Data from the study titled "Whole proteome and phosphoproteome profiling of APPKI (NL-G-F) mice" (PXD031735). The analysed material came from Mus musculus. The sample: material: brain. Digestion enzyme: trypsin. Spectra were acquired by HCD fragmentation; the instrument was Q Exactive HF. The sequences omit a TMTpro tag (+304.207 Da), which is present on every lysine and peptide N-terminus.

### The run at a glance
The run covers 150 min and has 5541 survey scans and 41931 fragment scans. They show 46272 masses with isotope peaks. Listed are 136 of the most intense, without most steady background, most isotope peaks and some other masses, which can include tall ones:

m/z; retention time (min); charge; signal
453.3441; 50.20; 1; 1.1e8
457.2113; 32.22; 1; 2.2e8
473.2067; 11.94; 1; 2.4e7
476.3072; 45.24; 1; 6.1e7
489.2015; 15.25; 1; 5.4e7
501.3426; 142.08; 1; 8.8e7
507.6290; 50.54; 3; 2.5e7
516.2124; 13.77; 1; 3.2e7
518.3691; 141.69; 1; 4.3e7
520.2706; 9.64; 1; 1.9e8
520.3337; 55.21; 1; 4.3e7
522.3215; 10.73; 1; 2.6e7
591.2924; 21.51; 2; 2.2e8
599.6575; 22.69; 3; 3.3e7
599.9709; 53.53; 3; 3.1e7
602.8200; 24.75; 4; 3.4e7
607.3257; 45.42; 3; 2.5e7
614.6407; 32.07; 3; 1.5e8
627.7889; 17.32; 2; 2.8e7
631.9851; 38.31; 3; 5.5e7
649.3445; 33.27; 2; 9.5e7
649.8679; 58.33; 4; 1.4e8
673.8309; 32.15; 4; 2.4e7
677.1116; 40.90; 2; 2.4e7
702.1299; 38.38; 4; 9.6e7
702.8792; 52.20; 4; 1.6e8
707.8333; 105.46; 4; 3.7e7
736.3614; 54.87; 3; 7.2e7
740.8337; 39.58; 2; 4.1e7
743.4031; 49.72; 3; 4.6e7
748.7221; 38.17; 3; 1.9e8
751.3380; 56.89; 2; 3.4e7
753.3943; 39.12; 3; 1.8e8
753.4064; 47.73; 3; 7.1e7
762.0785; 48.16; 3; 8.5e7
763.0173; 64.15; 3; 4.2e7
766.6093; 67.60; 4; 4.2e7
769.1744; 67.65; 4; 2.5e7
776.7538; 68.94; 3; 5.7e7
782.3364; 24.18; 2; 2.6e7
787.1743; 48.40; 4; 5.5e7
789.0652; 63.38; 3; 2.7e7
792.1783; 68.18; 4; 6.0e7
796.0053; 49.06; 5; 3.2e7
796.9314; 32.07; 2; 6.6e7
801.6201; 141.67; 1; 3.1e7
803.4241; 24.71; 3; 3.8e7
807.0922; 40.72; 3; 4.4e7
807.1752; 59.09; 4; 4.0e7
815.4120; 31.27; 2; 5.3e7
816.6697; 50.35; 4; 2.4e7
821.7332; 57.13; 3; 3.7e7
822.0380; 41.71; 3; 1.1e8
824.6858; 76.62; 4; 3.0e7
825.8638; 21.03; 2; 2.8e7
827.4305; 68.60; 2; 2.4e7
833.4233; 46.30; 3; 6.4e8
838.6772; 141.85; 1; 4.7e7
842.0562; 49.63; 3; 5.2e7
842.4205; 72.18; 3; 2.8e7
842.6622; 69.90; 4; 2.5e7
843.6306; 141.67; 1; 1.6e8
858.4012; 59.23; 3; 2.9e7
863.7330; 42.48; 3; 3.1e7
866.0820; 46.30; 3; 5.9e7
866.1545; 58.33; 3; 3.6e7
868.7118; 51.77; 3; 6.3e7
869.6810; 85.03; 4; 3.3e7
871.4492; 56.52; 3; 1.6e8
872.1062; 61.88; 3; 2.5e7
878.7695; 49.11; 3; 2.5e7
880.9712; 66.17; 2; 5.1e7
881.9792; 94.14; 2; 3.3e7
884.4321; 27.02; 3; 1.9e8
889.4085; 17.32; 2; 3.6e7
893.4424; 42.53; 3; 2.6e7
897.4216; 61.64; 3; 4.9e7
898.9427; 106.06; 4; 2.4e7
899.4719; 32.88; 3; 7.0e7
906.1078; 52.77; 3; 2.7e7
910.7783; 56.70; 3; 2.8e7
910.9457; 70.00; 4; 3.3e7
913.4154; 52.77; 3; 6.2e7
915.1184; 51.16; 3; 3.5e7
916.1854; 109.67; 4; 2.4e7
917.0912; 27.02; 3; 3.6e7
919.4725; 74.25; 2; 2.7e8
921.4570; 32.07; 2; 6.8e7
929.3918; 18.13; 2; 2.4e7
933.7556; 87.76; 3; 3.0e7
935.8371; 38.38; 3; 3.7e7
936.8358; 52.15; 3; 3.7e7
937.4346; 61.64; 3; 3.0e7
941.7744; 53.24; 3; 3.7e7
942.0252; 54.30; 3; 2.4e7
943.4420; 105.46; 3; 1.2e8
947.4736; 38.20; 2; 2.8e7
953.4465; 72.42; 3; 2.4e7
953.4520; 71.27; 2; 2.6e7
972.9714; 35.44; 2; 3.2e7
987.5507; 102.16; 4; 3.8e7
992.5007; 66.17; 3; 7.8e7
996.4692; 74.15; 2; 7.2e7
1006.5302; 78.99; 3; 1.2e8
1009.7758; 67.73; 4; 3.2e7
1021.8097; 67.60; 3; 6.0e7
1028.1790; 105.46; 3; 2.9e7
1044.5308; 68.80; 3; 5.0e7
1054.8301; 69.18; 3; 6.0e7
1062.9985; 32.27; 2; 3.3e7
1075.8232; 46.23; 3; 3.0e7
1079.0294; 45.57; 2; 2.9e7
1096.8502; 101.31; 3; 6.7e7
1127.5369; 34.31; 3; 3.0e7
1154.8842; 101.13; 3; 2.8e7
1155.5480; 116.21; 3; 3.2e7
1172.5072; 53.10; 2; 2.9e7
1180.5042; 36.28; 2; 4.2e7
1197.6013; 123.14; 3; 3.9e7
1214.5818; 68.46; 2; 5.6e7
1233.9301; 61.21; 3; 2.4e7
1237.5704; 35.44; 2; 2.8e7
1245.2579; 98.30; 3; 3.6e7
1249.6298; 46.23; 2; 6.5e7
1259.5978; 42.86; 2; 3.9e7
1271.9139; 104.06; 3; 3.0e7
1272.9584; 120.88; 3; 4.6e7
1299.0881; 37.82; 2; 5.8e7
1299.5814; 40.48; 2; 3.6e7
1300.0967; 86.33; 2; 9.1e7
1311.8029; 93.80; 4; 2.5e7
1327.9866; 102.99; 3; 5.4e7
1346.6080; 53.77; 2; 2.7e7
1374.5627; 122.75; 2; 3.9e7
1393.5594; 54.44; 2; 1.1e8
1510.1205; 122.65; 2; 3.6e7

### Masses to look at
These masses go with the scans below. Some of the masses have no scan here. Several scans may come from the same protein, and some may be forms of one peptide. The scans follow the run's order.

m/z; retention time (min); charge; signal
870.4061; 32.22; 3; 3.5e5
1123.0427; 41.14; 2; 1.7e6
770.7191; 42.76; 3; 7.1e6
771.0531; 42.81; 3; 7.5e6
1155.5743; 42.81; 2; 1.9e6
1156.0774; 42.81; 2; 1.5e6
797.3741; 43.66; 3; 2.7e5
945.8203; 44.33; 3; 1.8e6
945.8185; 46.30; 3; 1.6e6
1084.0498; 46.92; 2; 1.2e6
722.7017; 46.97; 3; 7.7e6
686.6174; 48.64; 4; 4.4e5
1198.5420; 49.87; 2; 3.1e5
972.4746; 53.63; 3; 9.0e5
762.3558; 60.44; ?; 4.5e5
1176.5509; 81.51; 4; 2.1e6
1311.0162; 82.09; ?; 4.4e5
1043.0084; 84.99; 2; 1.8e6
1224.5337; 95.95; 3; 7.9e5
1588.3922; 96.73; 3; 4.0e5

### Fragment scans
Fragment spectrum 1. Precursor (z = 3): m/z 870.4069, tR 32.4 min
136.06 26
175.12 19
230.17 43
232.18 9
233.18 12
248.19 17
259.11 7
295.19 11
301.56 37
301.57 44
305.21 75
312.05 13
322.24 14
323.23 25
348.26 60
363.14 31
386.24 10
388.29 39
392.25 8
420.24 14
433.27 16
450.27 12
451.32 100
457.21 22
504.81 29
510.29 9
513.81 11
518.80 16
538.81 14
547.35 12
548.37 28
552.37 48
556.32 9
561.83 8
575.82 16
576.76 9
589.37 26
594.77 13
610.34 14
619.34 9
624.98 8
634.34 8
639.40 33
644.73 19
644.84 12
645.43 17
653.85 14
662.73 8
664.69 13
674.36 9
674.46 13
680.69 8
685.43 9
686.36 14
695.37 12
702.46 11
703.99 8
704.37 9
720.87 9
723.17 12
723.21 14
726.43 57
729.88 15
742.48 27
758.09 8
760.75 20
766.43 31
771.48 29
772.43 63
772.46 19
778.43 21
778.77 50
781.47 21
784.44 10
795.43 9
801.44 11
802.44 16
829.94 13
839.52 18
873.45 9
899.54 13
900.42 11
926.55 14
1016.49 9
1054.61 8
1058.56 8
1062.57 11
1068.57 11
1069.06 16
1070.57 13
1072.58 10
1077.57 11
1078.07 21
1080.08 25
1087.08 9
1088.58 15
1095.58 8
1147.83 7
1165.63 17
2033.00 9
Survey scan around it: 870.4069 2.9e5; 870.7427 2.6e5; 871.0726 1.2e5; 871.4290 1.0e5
Assignments: 451.32 (y1), 552.37 (y2), 639.40 (y3), 726.43 (y4), 839.52 (y5), 926.55 (y6), 433.27 (b1), 589.37 (b2), 295.19 (b2(2+)), 702.46 (b3), 685.43 (b3-NH3), 771.48 (b4-H3PO4), 386.24 (b4-H3PO4(2+)), 899.54 (b5-H3PO4), 450.27 (b5-H3PO4(2+)), 518.80 (b6-H3PO4(2+)), 575.82 (b8-H3PO4(2+)), 619.34 (b9-H3PO4(2+)), 674.46 (a3), 305.21 (tag ion)
What it could be: {"QRIS[Phospho]QHGGSS[Phospho]T[Phospho]SLSSTK": "65%", "QRIS[Phospho]QHGGSS[Phospho]TS[Phospho]LSSTK": "10%", "QRIS[Phospho]QHGGSST[Phospho]S[Phospho]LSSTK": "10%", "QRIS[Phospho]QHGGS[Phospho]S[Phospho]TSLSSTK": "10%"}
Positional isomers that this scan does not fully resolve.

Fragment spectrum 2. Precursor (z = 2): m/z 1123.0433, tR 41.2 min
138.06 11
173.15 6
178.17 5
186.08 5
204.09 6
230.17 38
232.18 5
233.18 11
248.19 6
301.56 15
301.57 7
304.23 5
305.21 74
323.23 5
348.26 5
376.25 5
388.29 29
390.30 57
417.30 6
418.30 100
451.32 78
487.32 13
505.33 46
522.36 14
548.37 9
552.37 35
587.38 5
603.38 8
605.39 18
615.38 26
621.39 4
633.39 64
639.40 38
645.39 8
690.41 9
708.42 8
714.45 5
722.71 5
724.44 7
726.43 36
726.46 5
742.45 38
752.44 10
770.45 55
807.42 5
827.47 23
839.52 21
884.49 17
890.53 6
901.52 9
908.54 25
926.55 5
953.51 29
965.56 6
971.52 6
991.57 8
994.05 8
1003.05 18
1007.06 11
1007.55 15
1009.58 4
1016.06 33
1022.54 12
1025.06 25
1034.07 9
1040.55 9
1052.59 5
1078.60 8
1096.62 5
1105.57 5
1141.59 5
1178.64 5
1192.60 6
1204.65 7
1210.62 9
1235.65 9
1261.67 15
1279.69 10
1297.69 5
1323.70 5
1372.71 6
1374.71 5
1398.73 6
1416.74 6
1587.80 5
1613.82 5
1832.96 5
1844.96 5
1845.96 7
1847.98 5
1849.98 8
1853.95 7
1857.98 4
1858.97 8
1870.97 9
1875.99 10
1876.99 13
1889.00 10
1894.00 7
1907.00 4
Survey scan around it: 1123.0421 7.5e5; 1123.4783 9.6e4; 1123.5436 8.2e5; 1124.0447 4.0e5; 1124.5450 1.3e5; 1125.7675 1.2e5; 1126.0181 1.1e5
Assignments: 451.32 (y1), 552.37 (y2), 639.40 (y3), 726.43 (y4), 839.52 (y5), 418.30 (b1), 505.33 (b2), 633.39 (b3), 770.45 (b4), 827.47 (b5), 884.49 (b6), 621.39 (y3-H2O), 708.42 (y4-H2O), 908.54 (y6-H3PO4), 1009.58 (y7-H3PO4), 1096.62 (y8-H3PO4), 487.32 (b2-H2O), 615.38 (b3-H2O), 752.44 (b4-H2O), 953.51 (b7-H3PO4), 1040.55 (b8-H3PO4), 1141.59 (b9-H3PO4), 390.30 (a1), 605.39 (a3), 742.45 (a4), 305.21 (tag ion)
What it could be: {"ISQHGGS[Phospho]STS[Phospho]LSSTK": "50%", "ISQHGGSS[Phospho]TS[Phospho]LSSTK": "35%", "ISQHGGS[Phospho]ST[Phospho]SLSSTK": "5%"}
Positional isomers that this scan does not fully resolve.

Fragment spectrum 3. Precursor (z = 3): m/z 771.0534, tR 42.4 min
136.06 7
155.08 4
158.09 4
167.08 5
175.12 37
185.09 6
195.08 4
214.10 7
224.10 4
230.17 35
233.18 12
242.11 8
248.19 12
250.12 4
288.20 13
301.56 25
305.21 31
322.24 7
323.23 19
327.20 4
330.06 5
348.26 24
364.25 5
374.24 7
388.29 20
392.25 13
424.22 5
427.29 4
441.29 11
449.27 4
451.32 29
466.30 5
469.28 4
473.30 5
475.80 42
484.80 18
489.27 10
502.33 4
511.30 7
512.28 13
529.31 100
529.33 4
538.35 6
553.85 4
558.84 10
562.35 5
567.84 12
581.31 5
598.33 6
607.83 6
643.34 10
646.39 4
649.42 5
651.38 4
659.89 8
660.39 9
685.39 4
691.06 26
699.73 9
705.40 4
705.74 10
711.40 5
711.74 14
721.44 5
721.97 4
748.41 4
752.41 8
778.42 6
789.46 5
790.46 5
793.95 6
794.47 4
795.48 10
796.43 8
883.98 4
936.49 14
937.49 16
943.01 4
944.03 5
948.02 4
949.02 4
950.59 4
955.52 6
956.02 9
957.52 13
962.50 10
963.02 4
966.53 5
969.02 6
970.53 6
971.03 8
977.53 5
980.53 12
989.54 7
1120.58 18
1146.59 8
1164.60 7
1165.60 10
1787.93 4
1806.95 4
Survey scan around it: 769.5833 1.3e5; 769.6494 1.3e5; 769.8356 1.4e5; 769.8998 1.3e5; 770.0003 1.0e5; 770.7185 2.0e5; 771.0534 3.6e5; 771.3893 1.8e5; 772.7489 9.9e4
Assignments: 175.12 (y1), 288.20 (y2), 529.31 (y5), 392.25 (b1), 449.27 (b2), 441.29 (b3(2+)), 158.09 (y1-NH3), 511.30 (y5-H2O), 512.28 (y5-NH3), 598.33 (y6-H3PO4), 796.43 (y8-H3PO4), 980.53 (y10-H3PO4), 1164.60 (y12-H3PO4), 950.59 (b4-H3PO4), 475.80 (b4-H3PO4(2+)), 567.84 (b6-H3PO4(2+)), 607.83 (b6-H2O(2+)), 659.89 (b8-H3PO4(2+)), 364.25 (a1), 224.10 (int(PGS-H2O)), 242.11 (int(PGS)), 305.21 (tag ion), 660.39 (b8-H3PO4(2+) 13C), 1165.60 (y12-H3PO4 13C)
What it could be: {"SGKS[Phospho]PSPSPTS[Phospho]PGSLR as its M+1 isotope": "85%", "SGKSPS[Phospho]PSPTS[Phospho]PGSLR as its M+1 isotope": "5%"}
Positional isomers that this scan does not fully resolve.

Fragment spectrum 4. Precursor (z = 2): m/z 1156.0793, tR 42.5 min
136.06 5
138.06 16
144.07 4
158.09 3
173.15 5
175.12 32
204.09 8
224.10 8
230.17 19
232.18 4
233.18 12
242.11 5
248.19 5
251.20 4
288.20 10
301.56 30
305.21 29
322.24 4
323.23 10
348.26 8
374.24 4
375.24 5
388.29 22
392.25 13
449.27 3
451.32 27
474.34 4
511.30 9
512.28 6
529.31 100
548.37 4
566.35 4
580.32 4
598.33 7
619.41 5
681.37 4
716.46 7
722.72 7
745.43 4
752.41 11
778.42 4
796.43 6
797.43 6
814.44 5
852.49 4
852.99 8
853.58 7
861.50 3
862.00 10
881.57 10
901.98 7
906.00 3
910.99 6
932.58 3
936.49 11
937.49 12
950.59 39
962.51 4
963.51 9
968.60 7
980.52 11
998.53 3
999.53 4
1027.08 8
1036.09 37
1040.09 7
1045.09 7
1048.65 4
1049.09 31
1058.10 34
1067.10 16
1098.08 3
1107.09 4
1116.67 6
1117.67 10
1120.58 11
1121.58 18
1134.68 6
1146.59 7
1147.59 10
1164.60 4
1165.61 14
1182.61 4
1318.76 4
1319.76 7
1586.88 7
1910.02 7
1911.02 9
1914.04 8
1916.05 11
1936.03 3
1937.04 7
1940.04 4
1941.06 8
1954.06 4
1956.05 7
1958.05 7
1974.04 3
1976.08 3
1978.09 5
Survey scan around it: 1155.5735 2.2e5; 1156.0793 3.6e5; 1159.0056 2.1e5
Assignments: 175.12 (y1), 288.20 (y2), 375.24 (y3), 529.31 (y5), 392.25 (b1), 449.27 (b2), 881.57 (b3), 968.60 (b4), 158.09 (y1-NH3), 511.30 (y5-H2O), 512.28 (y5-NH3), 598.33 (y6-H3PO4), 796.43 (y8-H3PO4), 980.52 (y10-H3PO4), 950.59 (b4-H2O), 1134.68 (b6-H3PO4), 1318.76 (b8-H3PO4), 853.58 (a3), 224.10 (int(PGS-H2O)), 242.11 (int(PGS)), 305.21 (tag ion), 797.43 (y8-H3PO4 13C), 1319.76 (b8-H3PO4 13C)
What it could be: {"SGKSPS[Phospho]PSPTS[Phospho]PGSLR as its M+1 isotope": "45%", "SGKS[Phospho]PSPSPTS[Phospho]PGSLR as its M+1 isotope": "45%"}
Positional isomers that this scan does not fully resolve.

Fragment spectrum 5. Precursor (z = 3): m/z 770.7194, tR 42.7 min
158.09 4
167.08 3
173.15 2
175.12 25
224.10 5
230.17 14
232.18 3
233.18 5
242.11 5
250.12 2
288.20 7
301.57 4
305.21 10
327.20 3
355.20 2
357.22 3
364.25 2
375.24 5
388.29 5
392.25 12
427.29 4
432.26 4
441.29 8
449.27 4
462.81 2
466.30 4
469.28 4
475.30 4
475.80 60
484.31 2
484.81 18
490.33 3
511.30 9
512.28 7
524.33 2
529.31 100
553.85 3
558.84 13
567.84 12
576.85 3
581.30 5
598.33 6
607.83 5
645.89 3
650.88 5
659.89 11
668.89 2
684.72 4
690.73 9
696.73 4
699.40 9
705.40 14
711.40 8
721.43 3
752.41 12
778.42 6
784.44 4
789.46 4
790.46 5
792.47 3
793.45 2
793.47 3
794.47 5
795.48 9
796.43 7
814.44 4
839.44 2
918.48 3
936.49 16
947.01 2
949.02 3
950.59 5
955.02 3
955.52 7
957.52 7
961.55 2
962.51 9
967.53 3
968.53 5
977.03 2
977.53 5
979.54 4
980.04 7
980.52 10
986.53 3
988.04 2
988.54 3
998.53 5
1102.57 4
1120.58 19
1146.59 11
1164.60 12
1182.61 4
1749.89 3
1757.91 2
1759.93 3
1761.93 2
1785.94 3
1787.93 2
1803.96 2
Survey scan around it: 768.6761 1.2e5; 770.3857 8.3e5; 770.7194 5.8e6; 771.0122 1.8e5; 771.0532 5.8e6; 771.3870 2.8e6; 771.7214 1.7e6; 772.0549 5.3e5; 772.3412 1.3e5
Assignments: 175.12 (y1), 288.20 (y2), 375.24 (y3), 432.26 (y4), 529.31 (y5), 392.25 (b1), 449.27 (b2), 441.29 (b3(2+)), 158.09 (y1-NH3), 357.22 (y3-H2O), 511.30 (y5-H2O), 512.28 (y5-NH3), 598.33 (y6-H3PO4), 796.43 (y8-H3PO4), 980.52 (y10-H3PO4), 1164.60 (y12-H3PO4), 950.59 (b4-H3PO4), 475.80 (b4-H3PO4(2+)), 524.33 (b5-H3PO4(2+)), 567.84 (b6-H3PO4(2+)), 607.83 (b6-H2O(2+)), 659.89 (b8-H3PO4(2+)), 364.25 (a1), 224.10 (int(PGS-H2O)), 242.11 (int(PGS)), 355.20 (int(PGSL)), 490.33 (int(GK)), 305.21 (tag ion)
What it could be: {"SGKS[Phospho]PSPSPTS[Phospho]PGSLR": "55%", "SGKS[Phospho]PS[Phospho]PSPTSPGSLR": "35%", "SGKS[Phospho]PSPS[Phospho]PTSPGSLR": "5%"}
Positional isomers that this scan does not fully resolve.

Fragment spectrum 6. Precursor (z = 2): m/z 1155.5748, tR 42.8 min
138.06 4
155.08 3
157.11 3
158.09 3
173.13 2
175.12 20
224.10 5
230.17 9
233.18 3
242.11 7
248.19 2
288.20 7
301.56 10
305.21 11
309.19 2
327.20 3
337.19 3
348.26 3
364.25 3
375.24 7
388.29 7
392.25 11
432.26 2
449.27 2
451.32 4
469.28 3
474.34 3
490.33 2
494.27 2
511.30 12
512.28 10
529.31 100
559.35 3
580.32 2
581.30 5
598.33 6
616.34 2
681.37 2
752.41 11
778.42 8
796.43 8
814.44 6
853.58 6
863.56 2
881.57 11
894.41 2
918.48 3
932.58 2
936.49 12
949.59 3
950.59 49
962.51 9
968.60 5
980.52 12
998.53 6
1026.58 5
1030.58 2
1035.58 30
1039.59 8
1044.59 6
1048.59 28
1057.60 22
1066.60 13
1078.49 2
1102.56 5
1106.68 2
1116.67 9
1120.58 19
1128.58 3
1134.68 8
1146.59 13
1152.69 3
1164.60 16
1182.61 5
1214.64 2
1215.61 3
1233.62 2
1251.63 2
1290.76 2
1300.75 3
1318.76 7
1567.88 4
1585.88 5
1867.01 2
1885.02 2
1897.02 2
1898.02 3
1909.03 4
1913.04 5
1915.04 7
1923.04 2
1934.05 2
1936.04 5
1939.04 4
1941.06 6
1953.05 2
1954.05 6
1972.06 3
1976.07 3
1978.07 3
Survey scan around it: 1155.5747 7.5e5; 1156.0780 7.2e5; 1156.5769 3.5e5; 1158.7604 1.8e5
Assignments: 175.12 (y1), 288.20 (y2), 375.24 (y3), 432.26 (y4), 529.31 (y5), 894.41 (y8), 1078.49 (y10), 392.25 (b1), 449.27 (b2), 881.57 (b3), 157.11 (y1-H2O), 158.09 (y1-NH3), 511.30 (y5-H2O), 512.28 (y5-NH3), 598.33 (y6-H3PO4), 796.43 (y8-H3PO4), 980.52 (y10-H3PO4), 1164.60 (y12-H3PO4), 863.56 (b3-H2O), 950.59 (b4-H3PO4), 1134.68 (b6-H3PO4), 1214.64 (b6-H2O), 1318.76 (b8-H3PO4), 364.25 (a1), 853.58 (a3), 155.08 (int(PG)), 224.10 (int(PGS-H2O)), 242.11 (int(PGS)), 490.33 (int(GK)), 305.21 (tag ion)
What it could be: {"SGKS[Phospho]PSPSPTS[Phospho]PGSLR": "50%", "SGKSPS[Phospho]PSPTS[Phospho]PGSLR": "35%"}
Positional isomers that this scan does not fully resolve.

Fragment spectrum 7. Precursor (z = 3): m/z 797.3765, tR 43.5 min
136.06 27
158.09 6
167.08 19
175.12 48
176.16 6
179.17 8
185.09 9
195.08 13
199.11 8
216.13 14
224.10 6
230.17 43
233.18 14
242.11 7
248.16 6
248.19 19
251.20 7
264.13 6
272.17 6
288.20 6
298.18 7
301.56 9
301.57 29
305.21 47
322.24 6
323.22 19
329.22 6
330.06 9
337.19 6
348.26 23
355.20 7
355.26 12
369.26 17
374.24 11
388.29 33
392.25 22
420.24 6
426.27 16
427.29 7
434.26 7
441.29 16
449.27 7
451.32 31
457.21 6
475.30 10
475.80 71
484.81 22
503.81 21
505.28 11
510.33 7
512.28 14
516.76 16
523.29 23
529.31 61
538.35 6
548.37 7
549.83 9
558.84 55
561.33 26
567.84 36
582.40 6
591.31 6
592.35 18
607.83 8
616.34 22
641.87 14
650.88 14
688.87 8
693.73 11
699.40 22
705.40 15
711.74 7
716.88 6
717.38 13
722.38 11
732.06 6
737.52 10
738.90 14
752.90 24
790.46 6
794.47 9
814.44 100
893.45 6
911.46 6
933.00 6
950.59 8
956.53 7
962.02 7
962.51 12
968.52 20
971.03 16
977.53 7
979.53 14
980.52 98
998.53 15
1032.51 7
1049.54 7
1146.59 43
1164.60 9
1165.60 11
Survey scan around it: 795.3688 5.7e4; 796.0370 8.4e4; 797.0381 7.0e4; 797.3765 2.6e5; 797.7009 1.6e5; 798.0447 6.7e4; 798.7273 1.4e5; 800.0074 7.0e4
Assignments: 175.12 (y1), 288.20 (y2), 529.31 (y5), 616.34 (y6), 717.38 (y7), 814.44 (y8), 392.25 (b1), 449.27 (b2), 441.29 (b3(2+)), 158.09 (y1-NH3), 512.28 (y5-NH3), 980.52 (y10-H3PO4), 950.59 (b4-H3PO4), 475.80 (b4-H3PO4(2+)), 607.83 (b6-H3PO4(2+)), 224.10 (int(SPG-H2O)), 242.11 (int(SPG)), 355.20 (int(PGSL)), 305.21 (tag ion)
What it could be: {"SGKS[Phospho]PS[Phospho]PS[Phospho]PTSPGSLR": "98%"}

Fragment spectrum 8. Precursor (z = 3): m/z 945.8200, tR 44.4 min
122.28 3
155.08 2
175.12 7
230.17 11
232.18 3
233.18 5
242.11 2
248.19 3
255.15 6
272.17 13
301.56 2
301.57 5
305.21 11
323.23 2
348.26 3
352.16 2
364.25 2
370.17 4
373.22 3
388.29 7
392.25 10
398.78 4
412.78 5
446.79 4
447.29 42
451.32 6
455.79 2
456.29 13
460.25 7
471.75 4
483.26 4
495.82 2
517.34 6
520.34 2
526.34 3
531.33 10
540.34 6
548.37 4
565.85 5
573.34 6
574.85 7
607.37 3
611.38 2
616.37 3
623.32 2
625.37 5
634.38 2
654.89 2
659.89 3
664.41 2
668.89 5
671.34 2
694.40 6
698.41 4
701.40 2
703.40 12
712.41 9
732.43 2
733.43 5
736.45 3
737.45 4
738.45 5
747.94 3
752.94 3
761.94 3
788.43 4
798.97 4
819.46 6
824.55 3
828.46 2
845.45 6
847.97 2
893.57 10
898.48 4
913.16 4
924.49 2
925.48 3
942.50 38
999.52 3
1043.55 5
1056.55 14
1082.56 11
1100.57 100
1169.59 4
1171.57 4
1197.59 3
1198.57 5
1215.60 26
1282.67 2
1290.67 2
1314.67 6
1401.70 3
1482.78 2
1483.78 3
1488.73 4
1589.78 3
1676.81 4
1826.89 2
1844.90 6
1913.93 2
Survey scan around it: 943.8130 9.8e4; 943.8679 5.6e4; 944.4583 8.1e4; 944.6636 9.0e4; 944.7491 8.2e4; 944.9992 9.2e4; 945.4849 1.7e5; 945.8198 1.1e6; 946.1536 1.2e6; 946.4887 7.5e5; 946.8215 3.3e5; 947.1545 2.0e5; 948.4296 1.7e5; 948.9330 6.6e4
Assignments: 175.12 (y1), 272.17 (y2), 373.22 (y3), 460.25 (y4), 573.34 (y5), 701.40 (y6), 788.43 (y7), 845.45 (y8), 942.50 (y9), 471.75 (y9(2+)), 1043.55 (y10), 1100.57 (y11), 1215.60 (y12), 1314.67 (y13), 1401.70 (y14), 392.25 (b1), 824.55 (b2), 412.78 (b2(2+)), 456.29 (b3(2+)), 540.34 (b5(2+)), 634.38 (b7(2+)), 255.15 (y2-NH3), 924.49 (y9-H2O), 925.48 (y9-NH3), 1082.56 (y11-H2O), 1197.59 (y12-H2O), 1198.57 (y12-NH3), 1826.89 (y19-H3PO4), 1913.93 (y20-H3PO4), 893.57 (b3-H2O), 447.29 (b3-H2O(2+)), 495.82 (b4-H2O(2+)), 531.33 (b5-H2O(2+)), 574.85 (b6-H2O(2+)), 625.37 (b7-H2O(2+)), 668.89 (b8-H3PO4(2+)), 712.41 (b9-H3PO4(2+)), 761.94 (b10-H3PO4(2+)), 819.46 (b11-H3PO4(2+)), 847.97 (b12-H3PO4(2+)), 898.48 (b13-H3PO4(2+)), 364.25 (a1), 913.16 (precursor-H3PO4(3+)), 155.08 (int(PG)), 242.11 (int(PGS)), 370.17 (int(PGSQ)), 483.26 (int(PGSQL)), 520.34 (int(KS)), 305.21 (tag ion)
What it could be: {"SKSPASTS[Phospho]SVN[Deamidated]GTPGSQLSTPR": "90%"}

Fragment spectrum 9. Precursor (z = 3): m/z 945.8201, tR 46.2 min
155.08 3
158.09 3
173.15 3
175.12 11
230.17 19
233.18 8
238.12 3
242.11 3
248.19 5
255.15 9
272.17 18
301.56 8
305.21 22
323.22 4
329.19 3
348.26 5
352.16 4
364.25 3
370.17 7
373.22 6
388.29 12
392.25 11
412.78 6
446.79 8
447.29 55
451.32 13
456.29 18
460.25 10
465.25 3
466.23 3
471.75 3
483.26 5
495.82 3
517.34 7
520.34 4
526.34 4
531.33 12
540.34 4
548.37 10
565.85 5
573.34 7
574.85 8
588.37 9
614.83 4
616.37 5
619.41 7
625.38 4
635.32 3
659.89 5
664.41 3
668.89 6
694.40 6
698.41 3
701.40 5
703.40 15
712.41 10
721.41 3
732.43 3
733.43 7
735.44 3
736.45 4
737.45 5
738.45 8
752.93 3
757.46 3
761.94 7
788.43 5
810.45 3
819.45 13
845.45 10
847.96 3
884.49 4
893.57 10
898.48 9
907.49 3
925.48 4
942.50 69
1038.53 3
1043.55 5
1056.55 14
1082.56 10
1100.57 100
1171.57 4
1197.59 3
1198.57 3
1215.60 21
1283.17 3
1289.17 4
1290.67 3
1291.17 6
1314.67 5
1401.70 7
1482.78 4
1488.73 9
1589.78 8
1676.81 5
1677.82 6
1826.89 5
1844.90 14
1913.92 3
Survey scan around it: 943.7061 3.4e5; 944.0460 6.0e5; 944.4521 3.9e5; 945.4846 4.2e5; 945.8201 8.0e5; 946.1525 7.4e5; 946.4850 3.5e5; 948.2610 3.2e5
The same precursor as scan 8, but 2 min later. A modification may sit on another residue here, which would move the fragments between the two sites. Shared peaks include that scan's y7, y8, y9, y9(2+), y10, y11, y12 and y13.
Assignments: 175.12 (y1), 272.17 (y2), 373.22 (y3), 460.25 (y4), 573.34 (y5), 701.40 (y6), 788.43 (y7), 845.45 (y8), 942.50 (y9), 471.75 (y9(2+)), 1043.55 (y10), 1100.57 (y11), 1215.60 (y12), 1314.67 (y13), 392.25 (b1), 412.78 (b2(2+)), 456.29 (b3(2+)), 540.34 (b5(2+)), 158.09 (y1-NH3), 255.15 (y2-NH3), 925.48 (y9-NH3), 1082.56 (y11-H2O), 1197.59 (y12-H2O), 1198.57 (y12-NH3), 1826.89 (y19-H3PO4), 1913.92 (y20-H3PO4), 893.57 (b3-H2O), 447.29 (b3-H2O(2+)), 495.82 (b4-H2O(2+)), 531.33 (b5-H2O(2+)), 574.85 (b6-H2O(2+)), 625.38 (b7-H2O(2+)), 668.89 (b8-H2O(2+)), 712.41 (b9-H3PO4(2+)), 761.94 (b10-H3PO4(2+)), 819.45 (b11-H3PO4(2+)), 847.96 (b12-H3PO4(2+)), 364.25 (a1), 155.08 (int(PG)), 242.11 (int(PGS)), 370.17 (int(PGSQ)), 483.26 (int(PGSQL)), 520.34 (int(KS)), 305.21 (tag ion)
What it could be: {"SKSPASTSS[Phospho]VN[Deamidated]GTPGSQLSTPR": "90%"}

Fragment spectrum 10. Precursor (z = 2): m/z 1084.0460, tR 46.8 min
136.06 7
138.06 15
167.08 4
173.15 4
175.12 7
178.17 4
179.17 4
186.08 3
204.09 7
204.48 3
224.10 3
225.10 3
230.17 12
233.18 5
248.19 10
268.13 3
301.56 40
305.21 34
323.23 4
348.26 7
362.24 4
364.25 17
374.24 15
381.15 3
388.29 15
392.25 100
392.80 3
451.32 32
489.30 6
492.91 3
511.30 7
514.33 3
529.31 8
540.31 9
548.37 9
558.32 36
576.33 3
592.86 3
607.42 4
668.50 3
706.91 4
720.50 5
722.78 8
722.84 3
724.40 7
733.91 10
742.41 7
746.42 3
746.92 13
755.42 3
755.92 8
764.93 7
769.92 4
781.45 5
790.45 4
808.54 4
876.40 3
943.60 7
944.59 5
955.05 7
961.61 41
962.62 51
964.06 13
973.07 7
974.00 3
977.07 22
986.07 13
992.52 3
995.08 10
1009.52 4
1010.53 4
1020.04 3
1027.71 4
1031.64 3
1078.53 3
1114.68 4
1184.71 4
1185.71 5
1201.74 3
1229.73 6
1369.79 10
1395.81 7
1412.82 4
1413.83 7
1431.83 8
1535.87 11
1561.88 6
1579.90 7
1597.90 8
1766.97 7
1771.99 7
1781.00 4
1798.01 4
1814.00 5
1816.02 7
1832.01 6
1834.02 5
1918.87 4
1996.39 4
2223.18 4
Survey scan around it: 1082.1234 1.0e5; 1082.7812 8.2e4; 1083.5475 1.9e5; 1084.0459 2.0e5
Assignments: 451.32 (y1), 607.42 (y2), 720.50 (y3), 961.61 (y6), 392.25 (b1), 489.30 (b2), 943.60 (y6-H2O), 944.59 (y6-NH3), 1412.82 (y11-H3PO4), 706.91 (y11-H3PO4(2+)), 558.32 (b3-H3PO4), 742.41 (b5-H3PO4), 364.25 (a1), 511.30 (int(PGSLR)), 305.21 (tag ion), 962.62 (y6 13C), 1413.83 (y11-H3PO4 13C)
What it could be: {"SPS[Phospho]PSPTS[Phospho]PGSLRK as its M+1 isotope": "70%", "SPS[Phospho]PSPT[Phospho]SPGSLRK as its M+1 isotope": "5%", "anything else": "25%"}
Positional isomers that this scan does not fully resolve.

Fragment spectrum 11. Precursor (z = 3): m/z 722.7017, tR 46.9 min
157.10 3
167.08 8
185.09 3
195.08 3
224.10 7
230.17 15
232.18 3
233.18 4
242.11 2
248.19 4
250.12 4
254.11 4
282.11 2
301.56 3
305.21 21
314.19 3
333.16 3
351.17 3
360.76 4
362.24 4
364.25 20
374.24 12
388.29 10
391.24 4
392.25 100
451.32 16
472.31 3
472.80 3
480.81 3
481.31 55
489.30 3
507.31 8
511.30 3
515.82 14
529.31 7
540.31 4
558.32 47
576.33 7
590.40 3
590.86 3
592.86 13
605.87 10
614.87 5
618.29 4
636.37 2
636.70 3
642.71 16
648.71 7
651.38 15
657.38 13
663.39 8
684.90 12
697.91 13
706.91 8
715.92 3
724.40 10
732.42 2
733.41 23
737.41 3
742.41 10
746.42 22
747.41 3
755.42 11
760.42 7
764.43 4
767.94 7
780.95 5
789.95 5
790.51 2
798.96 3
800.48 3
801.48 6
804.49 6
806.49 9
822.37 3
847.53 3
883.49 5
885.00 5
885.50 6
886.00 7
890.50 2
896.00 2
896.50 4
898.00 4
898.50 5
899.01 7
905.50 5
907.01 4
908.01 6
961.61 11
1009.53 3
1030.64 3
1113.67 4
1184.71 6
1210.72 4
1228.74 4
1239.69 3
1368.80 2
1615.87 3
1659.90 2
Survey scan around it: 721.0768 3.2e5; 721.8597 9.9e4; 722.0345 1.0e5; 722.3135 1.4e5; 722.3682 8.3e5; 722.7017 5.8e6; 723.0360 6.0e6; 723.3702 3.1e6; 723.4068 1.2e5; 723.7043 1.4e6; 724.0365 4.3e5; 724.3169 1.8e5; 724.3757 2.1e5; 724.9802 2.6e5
Assignments: 451.32 (y1), 360.76 (y3(2+)), 961.61 (y6), 481.31 (y6(2+)), 392.25 (b1), 489.30 (b2), 590.40 (y2-NH3), 790.51 (y4-NH3), 847.53 (y5-NH3), 472.31 (y6-H2O(2+)), 472.80 (y6-NH3(2+)), 1030.64 (y7-H3PO4), 515.82 (y7-H3PO4(2+)), 1228.74 (y9-H3PO4), 614.87 (y9-H3PO4(2+)), 706.91 (y11-H3PO4(2+)), 558.32 (b3-H3PO4), 742.41 (b5-H3PO4), 822.37 (b5-H2O), 364.25 (a1), 224.10 (int(PGS-H2O)), 242.11 (int(PGS)), 511.30 (int(PGSLR)), 305.21 (tag ion)
What it could be: {"SPS[Phospho]PSPTS[Phospho]PGSLRK": "75%", "SPSPS[Phospho]PTS[Phospho]PGSLRK": "25%"}
Positional isomers that this scan does not fully resolve.

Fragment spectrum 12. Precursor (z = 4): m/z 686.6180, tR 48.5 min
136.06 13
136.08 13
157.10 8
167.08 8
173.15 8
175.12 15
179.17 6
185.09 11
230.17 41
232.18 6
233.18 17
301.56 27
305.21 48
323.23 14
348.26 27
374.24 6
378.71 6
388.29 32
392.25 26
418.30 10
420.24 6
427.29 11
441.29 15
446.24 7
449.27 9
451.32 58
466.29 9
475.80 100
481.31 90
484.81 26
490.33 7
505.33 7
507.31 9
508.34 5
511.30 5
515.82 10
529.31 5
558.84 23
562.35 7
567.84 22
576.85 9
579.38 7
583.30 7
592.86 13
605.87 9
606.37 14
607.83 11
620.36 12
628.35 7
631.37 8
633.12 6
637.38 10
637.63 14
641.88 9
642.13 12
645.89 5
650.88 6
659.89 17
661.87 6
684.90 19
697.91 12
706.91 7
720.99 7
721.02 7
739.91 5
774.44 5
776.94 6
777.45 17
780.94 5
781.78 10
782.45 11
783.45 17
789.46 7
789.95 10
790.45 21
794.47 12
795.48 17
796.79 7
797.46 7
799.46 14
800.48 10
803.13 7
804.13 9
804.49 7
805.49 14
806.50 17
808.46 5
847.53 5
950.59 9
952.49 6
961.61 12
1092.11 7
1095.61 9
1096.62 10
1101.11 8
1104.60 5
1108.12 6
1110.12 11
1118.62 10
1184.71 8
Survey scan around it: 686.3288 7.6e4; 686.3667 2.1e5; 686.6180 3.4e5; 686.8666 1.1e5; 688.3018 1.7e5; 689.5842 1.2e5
Assignments: 451.32 (y1), 961.61 (y6), 481.31 (y6(2+)), 392.25 (b1), 449.27 (b2), 441.29 (b3(2+)), 484.81 (b4(2+)), 847.53 (y5-NH3), 515.82 (y7-H3PO4(2+)), 706.91 (y11-H3PO4(2+)), 950.59 (b4-H2O), 475.80 (b4-H2O(2+)), 567.84 (b6-H3PO4(2+)), 607.83 (b6-H2O(2+)), 659.89 (b8-H3PO4(2+)), 661.87 (precursor-H3PO4(4+)), 511.30 (int(PGSLR)), 305.21 (tag ion)
What it could be: {"SGKSPS[Phospho]PSPTS[Phospho]PGSLRK as its M+1 isotope": "45%", "SGKS[Phospho]PSPSPTS[Phospho]PGSLRK as its M+1 isotope": "35%", "anything else": "20%"}
Positional isomers that this scan does not fully resolve.

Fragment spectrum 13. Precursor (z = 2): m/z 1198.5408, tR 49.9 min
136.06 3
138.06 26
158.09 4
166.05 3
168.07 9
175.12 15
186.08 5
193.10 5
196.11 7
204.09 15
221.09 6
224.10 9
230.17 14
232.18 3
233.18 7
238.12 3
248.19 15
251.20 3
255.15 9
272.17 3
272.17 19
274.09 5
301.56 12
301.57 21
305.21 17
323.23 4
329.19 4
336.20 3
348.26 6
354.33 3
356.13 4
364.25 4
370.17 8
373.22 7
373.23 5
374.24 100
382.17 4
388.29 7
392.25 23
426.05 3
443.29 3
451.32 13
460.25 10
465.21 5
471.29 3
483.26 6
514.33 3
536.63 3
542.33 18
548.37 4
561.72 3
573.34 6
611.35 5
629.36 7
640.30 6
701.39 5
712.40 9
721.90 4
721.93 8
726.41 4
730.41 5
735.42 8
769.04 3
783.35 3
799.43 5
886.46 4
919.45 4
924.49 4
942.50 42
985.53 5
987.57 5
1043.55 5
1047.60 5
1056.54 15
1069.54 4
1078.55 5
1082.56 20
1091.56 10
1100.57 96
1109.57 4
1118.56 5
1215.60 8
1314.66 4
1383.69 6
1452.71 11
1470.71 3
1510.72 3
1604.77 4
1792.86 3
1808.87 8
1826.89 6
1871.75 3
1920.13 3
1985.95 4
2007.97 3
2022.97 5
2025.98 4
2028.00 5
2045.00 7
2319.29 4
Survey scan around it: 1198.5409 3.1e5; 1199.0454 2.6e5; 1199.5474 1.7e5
Against scan 8, this peptide measures about 439.37 Da lighter. Shared peaks include that scan's y4, y5, y6, y9, y10, y11, y12 and y13.
Assignments: 175.12 (y1), 272.17 (y2), 373.22 (y3), 460.25 (y4), 573.34 (y5), 701.39 (y6), 942.50 (y9), 1043.55 (y10), 1100.57 (y11), 1215.60 (y12), 1314.66 (y13), 392.25 (b1), 158.09 (y1-NH3), 255.15 (y2-NH3), 924.49 (y9-H2O), 1082.56 (y11-H2O), 1383.69 (y14-H2O), 1470.71 (y15-H2O), 471.29 (b2-H2O), 542.33 (b3-H2O), 629.36 (b4-H3PO4), 364.25 (a1), 370.17 (int(PGSQ)), 483.26 (int(PGSQL)), 305.21 (tag ion)
What it could be: {"SPAS[Phospho]T[Phospho]SSVN[Deamidated]GTPGSQLSTPR": "90%"}

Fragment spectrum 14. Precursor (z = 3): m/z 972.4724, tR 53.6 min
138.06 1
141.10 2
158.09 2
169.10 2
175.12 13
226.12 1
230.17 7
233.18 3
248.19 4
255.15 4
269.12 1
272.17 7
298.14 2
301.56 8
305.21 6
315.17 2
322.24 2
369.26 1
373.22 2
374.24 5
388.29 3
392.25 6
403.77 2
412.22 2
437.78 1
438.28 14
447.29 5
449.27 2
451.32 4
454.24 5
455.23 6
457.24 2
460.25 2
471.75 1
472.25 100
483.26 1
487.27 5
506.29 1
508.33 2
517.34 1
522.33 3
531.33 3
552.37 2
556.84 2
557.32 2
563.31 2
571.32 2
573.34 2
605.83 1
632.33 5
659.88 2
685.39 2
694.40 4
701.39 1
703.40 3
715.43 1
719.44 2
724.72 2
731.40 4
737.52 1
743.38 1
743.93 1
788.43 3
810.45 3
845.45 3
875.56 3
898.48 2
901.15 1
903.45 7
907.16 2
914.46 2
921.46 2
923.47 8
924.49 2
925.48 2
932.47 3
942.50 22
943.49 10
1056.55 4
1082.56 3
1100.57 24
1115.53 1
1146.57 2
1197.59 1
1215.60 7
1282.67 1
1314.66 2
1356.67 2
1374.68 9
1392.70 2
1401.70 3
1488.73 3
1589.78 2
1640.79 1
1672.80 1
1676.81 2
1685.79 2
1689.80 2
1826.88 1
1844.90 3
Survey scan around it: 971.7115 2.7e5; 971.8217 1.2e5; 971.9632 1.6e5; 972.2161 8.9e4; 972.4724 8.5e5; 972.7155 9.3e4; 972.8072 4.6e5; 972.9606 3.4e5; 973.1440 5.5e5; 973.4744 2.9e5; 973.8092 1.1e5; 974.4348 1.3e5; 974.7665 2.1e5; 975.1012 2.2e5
Against scan 9, the neutral mass is about 79.96 Da heavier. Recurring here: scan 9's y6, y7, y8, y9, y9(2+), y11, y12 and y13.
Assignments: 175.12 (y1), 272.17 (y2), 373.22 (y3), 460.25 (y4), 573.34 (y5), 701.39 (y6), 788.43 (y7), 845.45 (y8), 942.50 (y9), 471.75 (y9(2+)), 1100.57 (y11), 1215.60 (y12), 1314.66 (y13), 1401.70 (y14), 1488.73 (y15), 1589.78 (y16), 392.25 (b1), 158.09 (y1-NH3), 255.15 (y2-NH3), 924.49 (y9-H2O), 925.48 (y9-NH3), 1082.56 (y11-H2O), 1197.59 (y12-H2O), 1826.88 (y19-H3PO4), 403.77 (b2-H2O(2+)), 447.29 (b3-H3PO4(2+)), 487.27 (b3-H2O(2+)), 531.33 (b5-H3PO4(2+)), 571.32 (b5-H2O(2+)), 483.26 (int(PGSQL)), 305.21 (tag ion)
What it could be: {"SKS[Phospho]PAS[Phospho]TSSVN[Deamidated]GTPGSQLSTPR": "90%"}

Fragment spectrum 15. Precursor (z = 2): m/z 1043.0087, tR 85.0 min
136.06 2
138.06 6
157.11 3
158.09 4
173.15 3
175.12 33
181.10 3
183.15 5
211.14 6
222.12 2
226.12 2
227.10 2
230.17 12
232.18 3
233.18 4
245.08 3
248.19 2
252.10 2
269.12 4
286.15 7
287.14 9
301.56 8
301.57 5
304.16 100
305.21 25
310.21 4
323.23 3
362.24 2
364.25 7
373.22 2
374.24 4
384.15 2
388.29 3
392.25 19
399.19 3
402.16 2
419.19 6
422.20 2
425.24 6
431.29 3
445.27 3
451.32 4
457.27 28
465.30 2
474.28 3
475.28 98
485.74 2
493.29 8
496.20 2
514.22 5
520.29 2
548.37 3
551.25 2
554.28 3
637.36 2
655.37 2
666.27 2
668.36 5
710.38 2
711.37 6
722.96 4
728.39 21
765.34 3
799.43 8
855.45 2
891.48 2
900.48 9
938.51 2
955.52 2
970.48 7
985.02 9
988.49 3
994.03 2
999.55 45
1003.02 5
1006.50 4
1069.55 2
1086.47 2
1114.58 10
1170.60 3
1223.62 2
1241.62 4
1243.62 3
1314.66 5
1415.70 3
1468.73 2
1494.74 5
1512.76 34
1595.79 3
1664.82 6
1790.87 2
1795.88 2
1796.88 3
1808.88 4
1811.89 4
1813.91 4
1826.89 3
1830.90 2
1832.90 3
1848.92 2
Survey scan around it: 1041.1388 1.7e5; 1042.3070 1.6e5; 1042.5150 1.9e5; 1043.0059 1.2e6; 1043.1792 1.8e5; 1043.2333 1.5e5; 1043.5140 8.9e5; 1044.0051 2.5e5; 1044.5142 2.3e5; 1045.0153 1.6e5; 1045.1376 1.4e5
Assignments: 175.12 (y1), 304.16 (y2), 419.19 (y3), 728.39 (y6), 799.43 (y7), 900.48 (y8), 999.55 (y9), 1114.58 (y10), 1243.62 (y11), 1314.66 (y12), 1415.70 (y13), 1512.76 (y14), 392.25 (b1), 1086.47 (b7), 157.11 (y1-H2O), 158.09 (y1-NH3), 286.15 (y2-H2O), 287.14 (y2-NH3), 402.16 (y3-NH3), 710.38 (y6-H2O), 711.37 (y6-NH3), 1494.74 (y14-H2O), 1595.79 (y15-H3PO4), 475.28 (b2-H3PO4), 988.49 (b7-H3PO4), 364.25 (a1), 994.03 (precursor-H3PO4(2+)), 183.15 (int(PL-CO)), 211.14 (int(PL)), 245.08 (int(ED)), 310.21 (int(PLV)), 399.19 (int(PTAE)), 425.24 (int(PLVD)), 514.22 (int(PTAED)), 554.28 (int(PLVDE)), 305.21 (tag ion)
What it could be: {"ST[Phospho]PTAEDVTAPLVDER": "80%", "STPT[Phospho]AEDVTAPLVDER": "20%"}
Positional isomers that this scan does not fully resolve.

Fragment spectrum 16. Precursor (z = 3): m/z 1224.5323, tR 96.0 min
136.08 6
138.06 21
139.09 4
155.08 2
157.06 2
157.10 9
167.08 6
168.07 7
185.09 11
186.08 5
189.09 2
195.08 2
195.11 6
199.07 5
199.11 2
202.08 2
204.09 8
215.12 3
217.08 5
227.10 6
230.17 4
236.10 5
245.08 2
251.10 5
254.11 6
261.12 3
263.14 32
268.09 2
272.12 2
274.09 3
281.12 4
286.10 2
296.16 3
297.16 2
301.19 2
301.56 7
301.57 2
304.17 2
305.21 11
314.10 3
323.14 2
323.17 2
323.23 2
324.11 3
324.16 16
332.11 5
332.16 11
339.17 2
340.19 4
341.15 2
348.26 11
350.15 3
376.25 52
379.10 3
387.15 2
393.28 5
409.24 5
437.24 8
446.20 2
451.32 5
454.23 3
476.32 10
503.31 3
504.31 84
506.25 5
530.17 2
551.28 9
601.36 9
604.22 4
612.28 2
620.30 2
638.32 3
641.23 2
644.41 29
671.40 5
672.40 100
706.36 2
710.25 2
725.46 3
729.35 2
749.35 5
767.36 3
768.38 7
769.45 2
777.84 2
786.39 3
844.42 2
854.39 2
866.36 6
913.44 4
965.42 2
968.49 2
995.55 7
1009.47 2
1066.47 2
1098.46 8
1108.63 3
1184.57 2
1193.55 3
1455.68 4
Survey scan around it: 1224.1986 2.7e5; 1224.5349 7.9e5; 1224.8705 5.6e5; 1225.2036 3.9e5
Assignments: 263.14 (y2), 641.23 (y5), 376.25 (b1), 504.31 (b2), 601.36 (b3), 672.40 (b4), 769.45 (b5), 995.55 (b7), 1108.63 (b8), 332.16 (y3-H3PO4), 446.20 (y4-H3PO4), 710.25 (y6-H3PO4), 866.36 (y7-H3PO4), 965.42 (y8-H3PO4), 1066.47 (y9-H3PO4), 348.26 (a1), 476.32 (a2), 644.41 (a4), 157.10 (int(SP-CO)), 167.08 (int(SP-H2O)), 185.09 (int(SP)), 189.09 (int(SE-CO)), 195.11 (int(PP)), 199.07 (int(SE-H2O)), 199.11 (int(PE-CO)), 202.08 (int(NS)), 217.08 (int(SE)), 227.10 (int(PE)), 245.08 (int(ED)), 251.10 (int(YS)), 254.11 (int(SPS-H2O)), 272.12 (int(SPS)), 297.16 (int(QPA)), 314.10 (int(SED-H2O)), 324.11 (int(RS[Phospho])), 324.16 (int(PPE)), 332.11 (int(SED)), 340.19 (int(PEL)), 379.10 (int(S[Phospho]PN)), 437.24 (int(PPEL)), 454.23 (int(PELN)), 551.28 (int(PPELN)), 638.32 (int(PPELNS)), 136.08 (imm. Y), 305.21 (tag ion)
What it could be: {"AQPAPPELNSESEDYSPSSSETVRS[Phospho]PNS[Phospho]PF as its M+1 isotope": "95%"}

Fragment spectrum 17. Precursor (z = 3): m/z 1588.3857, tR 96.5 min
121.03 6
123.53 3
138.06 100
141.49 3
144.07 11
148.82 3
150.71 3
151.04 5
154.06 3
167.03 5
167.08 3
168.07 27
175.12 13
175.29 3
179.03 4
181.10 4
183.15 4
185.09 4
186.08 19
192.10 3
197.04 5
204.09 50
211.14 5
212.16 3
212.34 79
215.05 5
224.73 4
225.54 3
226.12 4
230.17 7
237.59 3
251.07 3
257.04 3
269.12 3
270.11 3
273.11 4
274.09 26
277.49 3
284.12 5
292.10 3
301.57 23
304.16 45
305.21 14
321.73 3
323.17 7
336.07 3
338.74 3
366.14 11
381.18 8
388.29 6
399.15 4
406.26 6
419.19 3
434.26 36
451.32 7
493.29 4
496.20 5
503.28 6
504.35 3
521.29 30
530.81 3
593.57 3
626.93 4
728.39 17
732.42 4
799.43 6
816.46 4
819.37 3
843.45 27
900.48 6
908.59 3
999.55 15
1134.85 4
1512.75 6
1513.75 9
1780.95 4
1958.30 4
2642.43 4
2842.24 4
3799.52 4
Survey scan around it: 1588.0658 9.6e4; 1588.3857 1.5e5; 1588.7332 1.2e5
Assignments: 175.12 (y1), 304.16 (y2), 419.19 (y3), 728.39 (y6), 799.43 (y7), 900.48 (y8), 999.55 (y9), 1512.75 (y14), 434.26 (b1), 521.29 (b2), 843.45 (b5), 503.28 (b2-H2O), 406.26 (a1), 493.29 (a2), 284.12 (int(PAD)), 323.17 (int(PPQ)), 381.18 (int(PPAD)), 399.15 (int(PADD)), 496.20 (int(PPADD)), 305.21 (tag ion), 1513.75 (y14 13C)
What it could be: {"ESPPQPPADDGAEEPGSETSDAKS[Phospho]T[Phospho]PTAEDVTAPLVDER as its M+2 isotope": "20%", "ESPPQPPADDGAEEPGSETS[Phospho]DAKST[Phospho]PTAEDVTAPLVDER as its M+2 isotope": "15%", "ESPPQPPADDGAEEPGS[Phospho]ETSDAKST[Phospho]PTAEDVTAPLVDER as its M+2 isotope": "15%", "ESPPQPPADDGAEEPGSET[Phospho]SDAKST[Phospho]PTAEDVTAPLVDER as its M+2 isotope": "10%", "anything else": "40%"}
Positional isomers that this scan does not fully resolve.

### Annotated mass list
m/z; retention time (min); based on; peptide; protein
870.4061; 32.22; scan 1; QRIS[Phospho]QHGGSS[Phospho]T[Phospho]SLSSTK (site uncertain); Dclk1
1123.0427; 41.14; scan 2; ISQHGGS[Phospho]STS[Phospho]LSSTK (site uncertain); Dclk1
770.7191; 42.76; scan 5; SGKS[Phospho]PSPSPTS[Phospho]PGSLR (site uncertain); Dclk1
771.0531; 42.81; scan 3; SGKS[Phospho]PSPSPTS[Phospho]PGSLR as its M+1 isotope (site uncertain); Dclk1
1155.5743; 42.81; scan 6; SGKS[Phospho]PSPSPTS[Phospho]PGSLR (site uncertain); Dclk1
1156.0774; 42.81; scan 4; SGKSPS[Phospho]PSPTS[Phospho]PGSLR as its M+1 isotope (site uncertain); Dclk1
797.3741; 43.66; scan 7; SGKS[Phospho]PS[Phospho]PS[Phospho]PTSPGSLR; Dclk1
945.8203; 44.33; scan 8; SKSPASTS[Phospho]SVN[Deamidated]GTPGSQLSTPR; Dclk1
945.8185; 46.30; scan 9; SKSPASTSS[Phospho]VN[Deamidated]GTPGSQLSTPR; Dclk1
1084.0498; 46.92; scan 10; SPS[Phospho]PSPTS[Phospho]PGSLRK as its M+1 isotope (uncertain); Dclk1, if the peptide is right
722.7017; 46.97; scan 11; SPS[Phospho]PSPTS[Phospho]PGSLRK (site uncertain); Dclk1
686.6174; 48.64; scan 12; SGKSPS[Phospho]PSPTS[Phospho]PGSLRK as its M+1 isotope (only a guess); Dclk1, if the peptide is right
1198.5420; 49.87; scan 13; SPAS[Phospho]T[Phospho]SSVN[Deamidated]GTPGSQLSTPR; Dclk1
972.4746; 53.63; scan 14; SKS[Phospho]PAS[Phospho]TSSVN[Deamidated]GTPGSQLSTPR; Dclk1
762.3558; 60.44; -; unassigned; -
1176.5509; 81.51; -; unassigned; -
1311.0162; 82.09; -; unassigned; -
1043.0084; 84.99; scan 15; ST[Phospho]PTAEDVTAPLVDER (site uncertain); Mapt
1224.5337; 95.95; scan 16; AQPAPPELNSESEDYSPSSSETVRS[Phospho]PNS[Phospho]PF as its M+1 isotope; Dclk1
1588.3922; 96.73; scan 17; ESPPQPPADDGAEEPGSETSDAKS[Phospho]T[Phospho]PTAEDVTAPLVDER as its M+2 isotope (only a guess); Mapt, if the peptide is right

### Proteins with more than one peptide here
- Scans 1, 2, 3, 4, 5, 6, 7, 8, 9, 11, 13, 14 and 16: 7 peptides of Serine/threonine-protein kinase DCLK1 (Dclk1, Q9JLM8). These scans cover residues 305-360 and 727-756 of its 756 residues. Scans 10 and 12 may belong here too.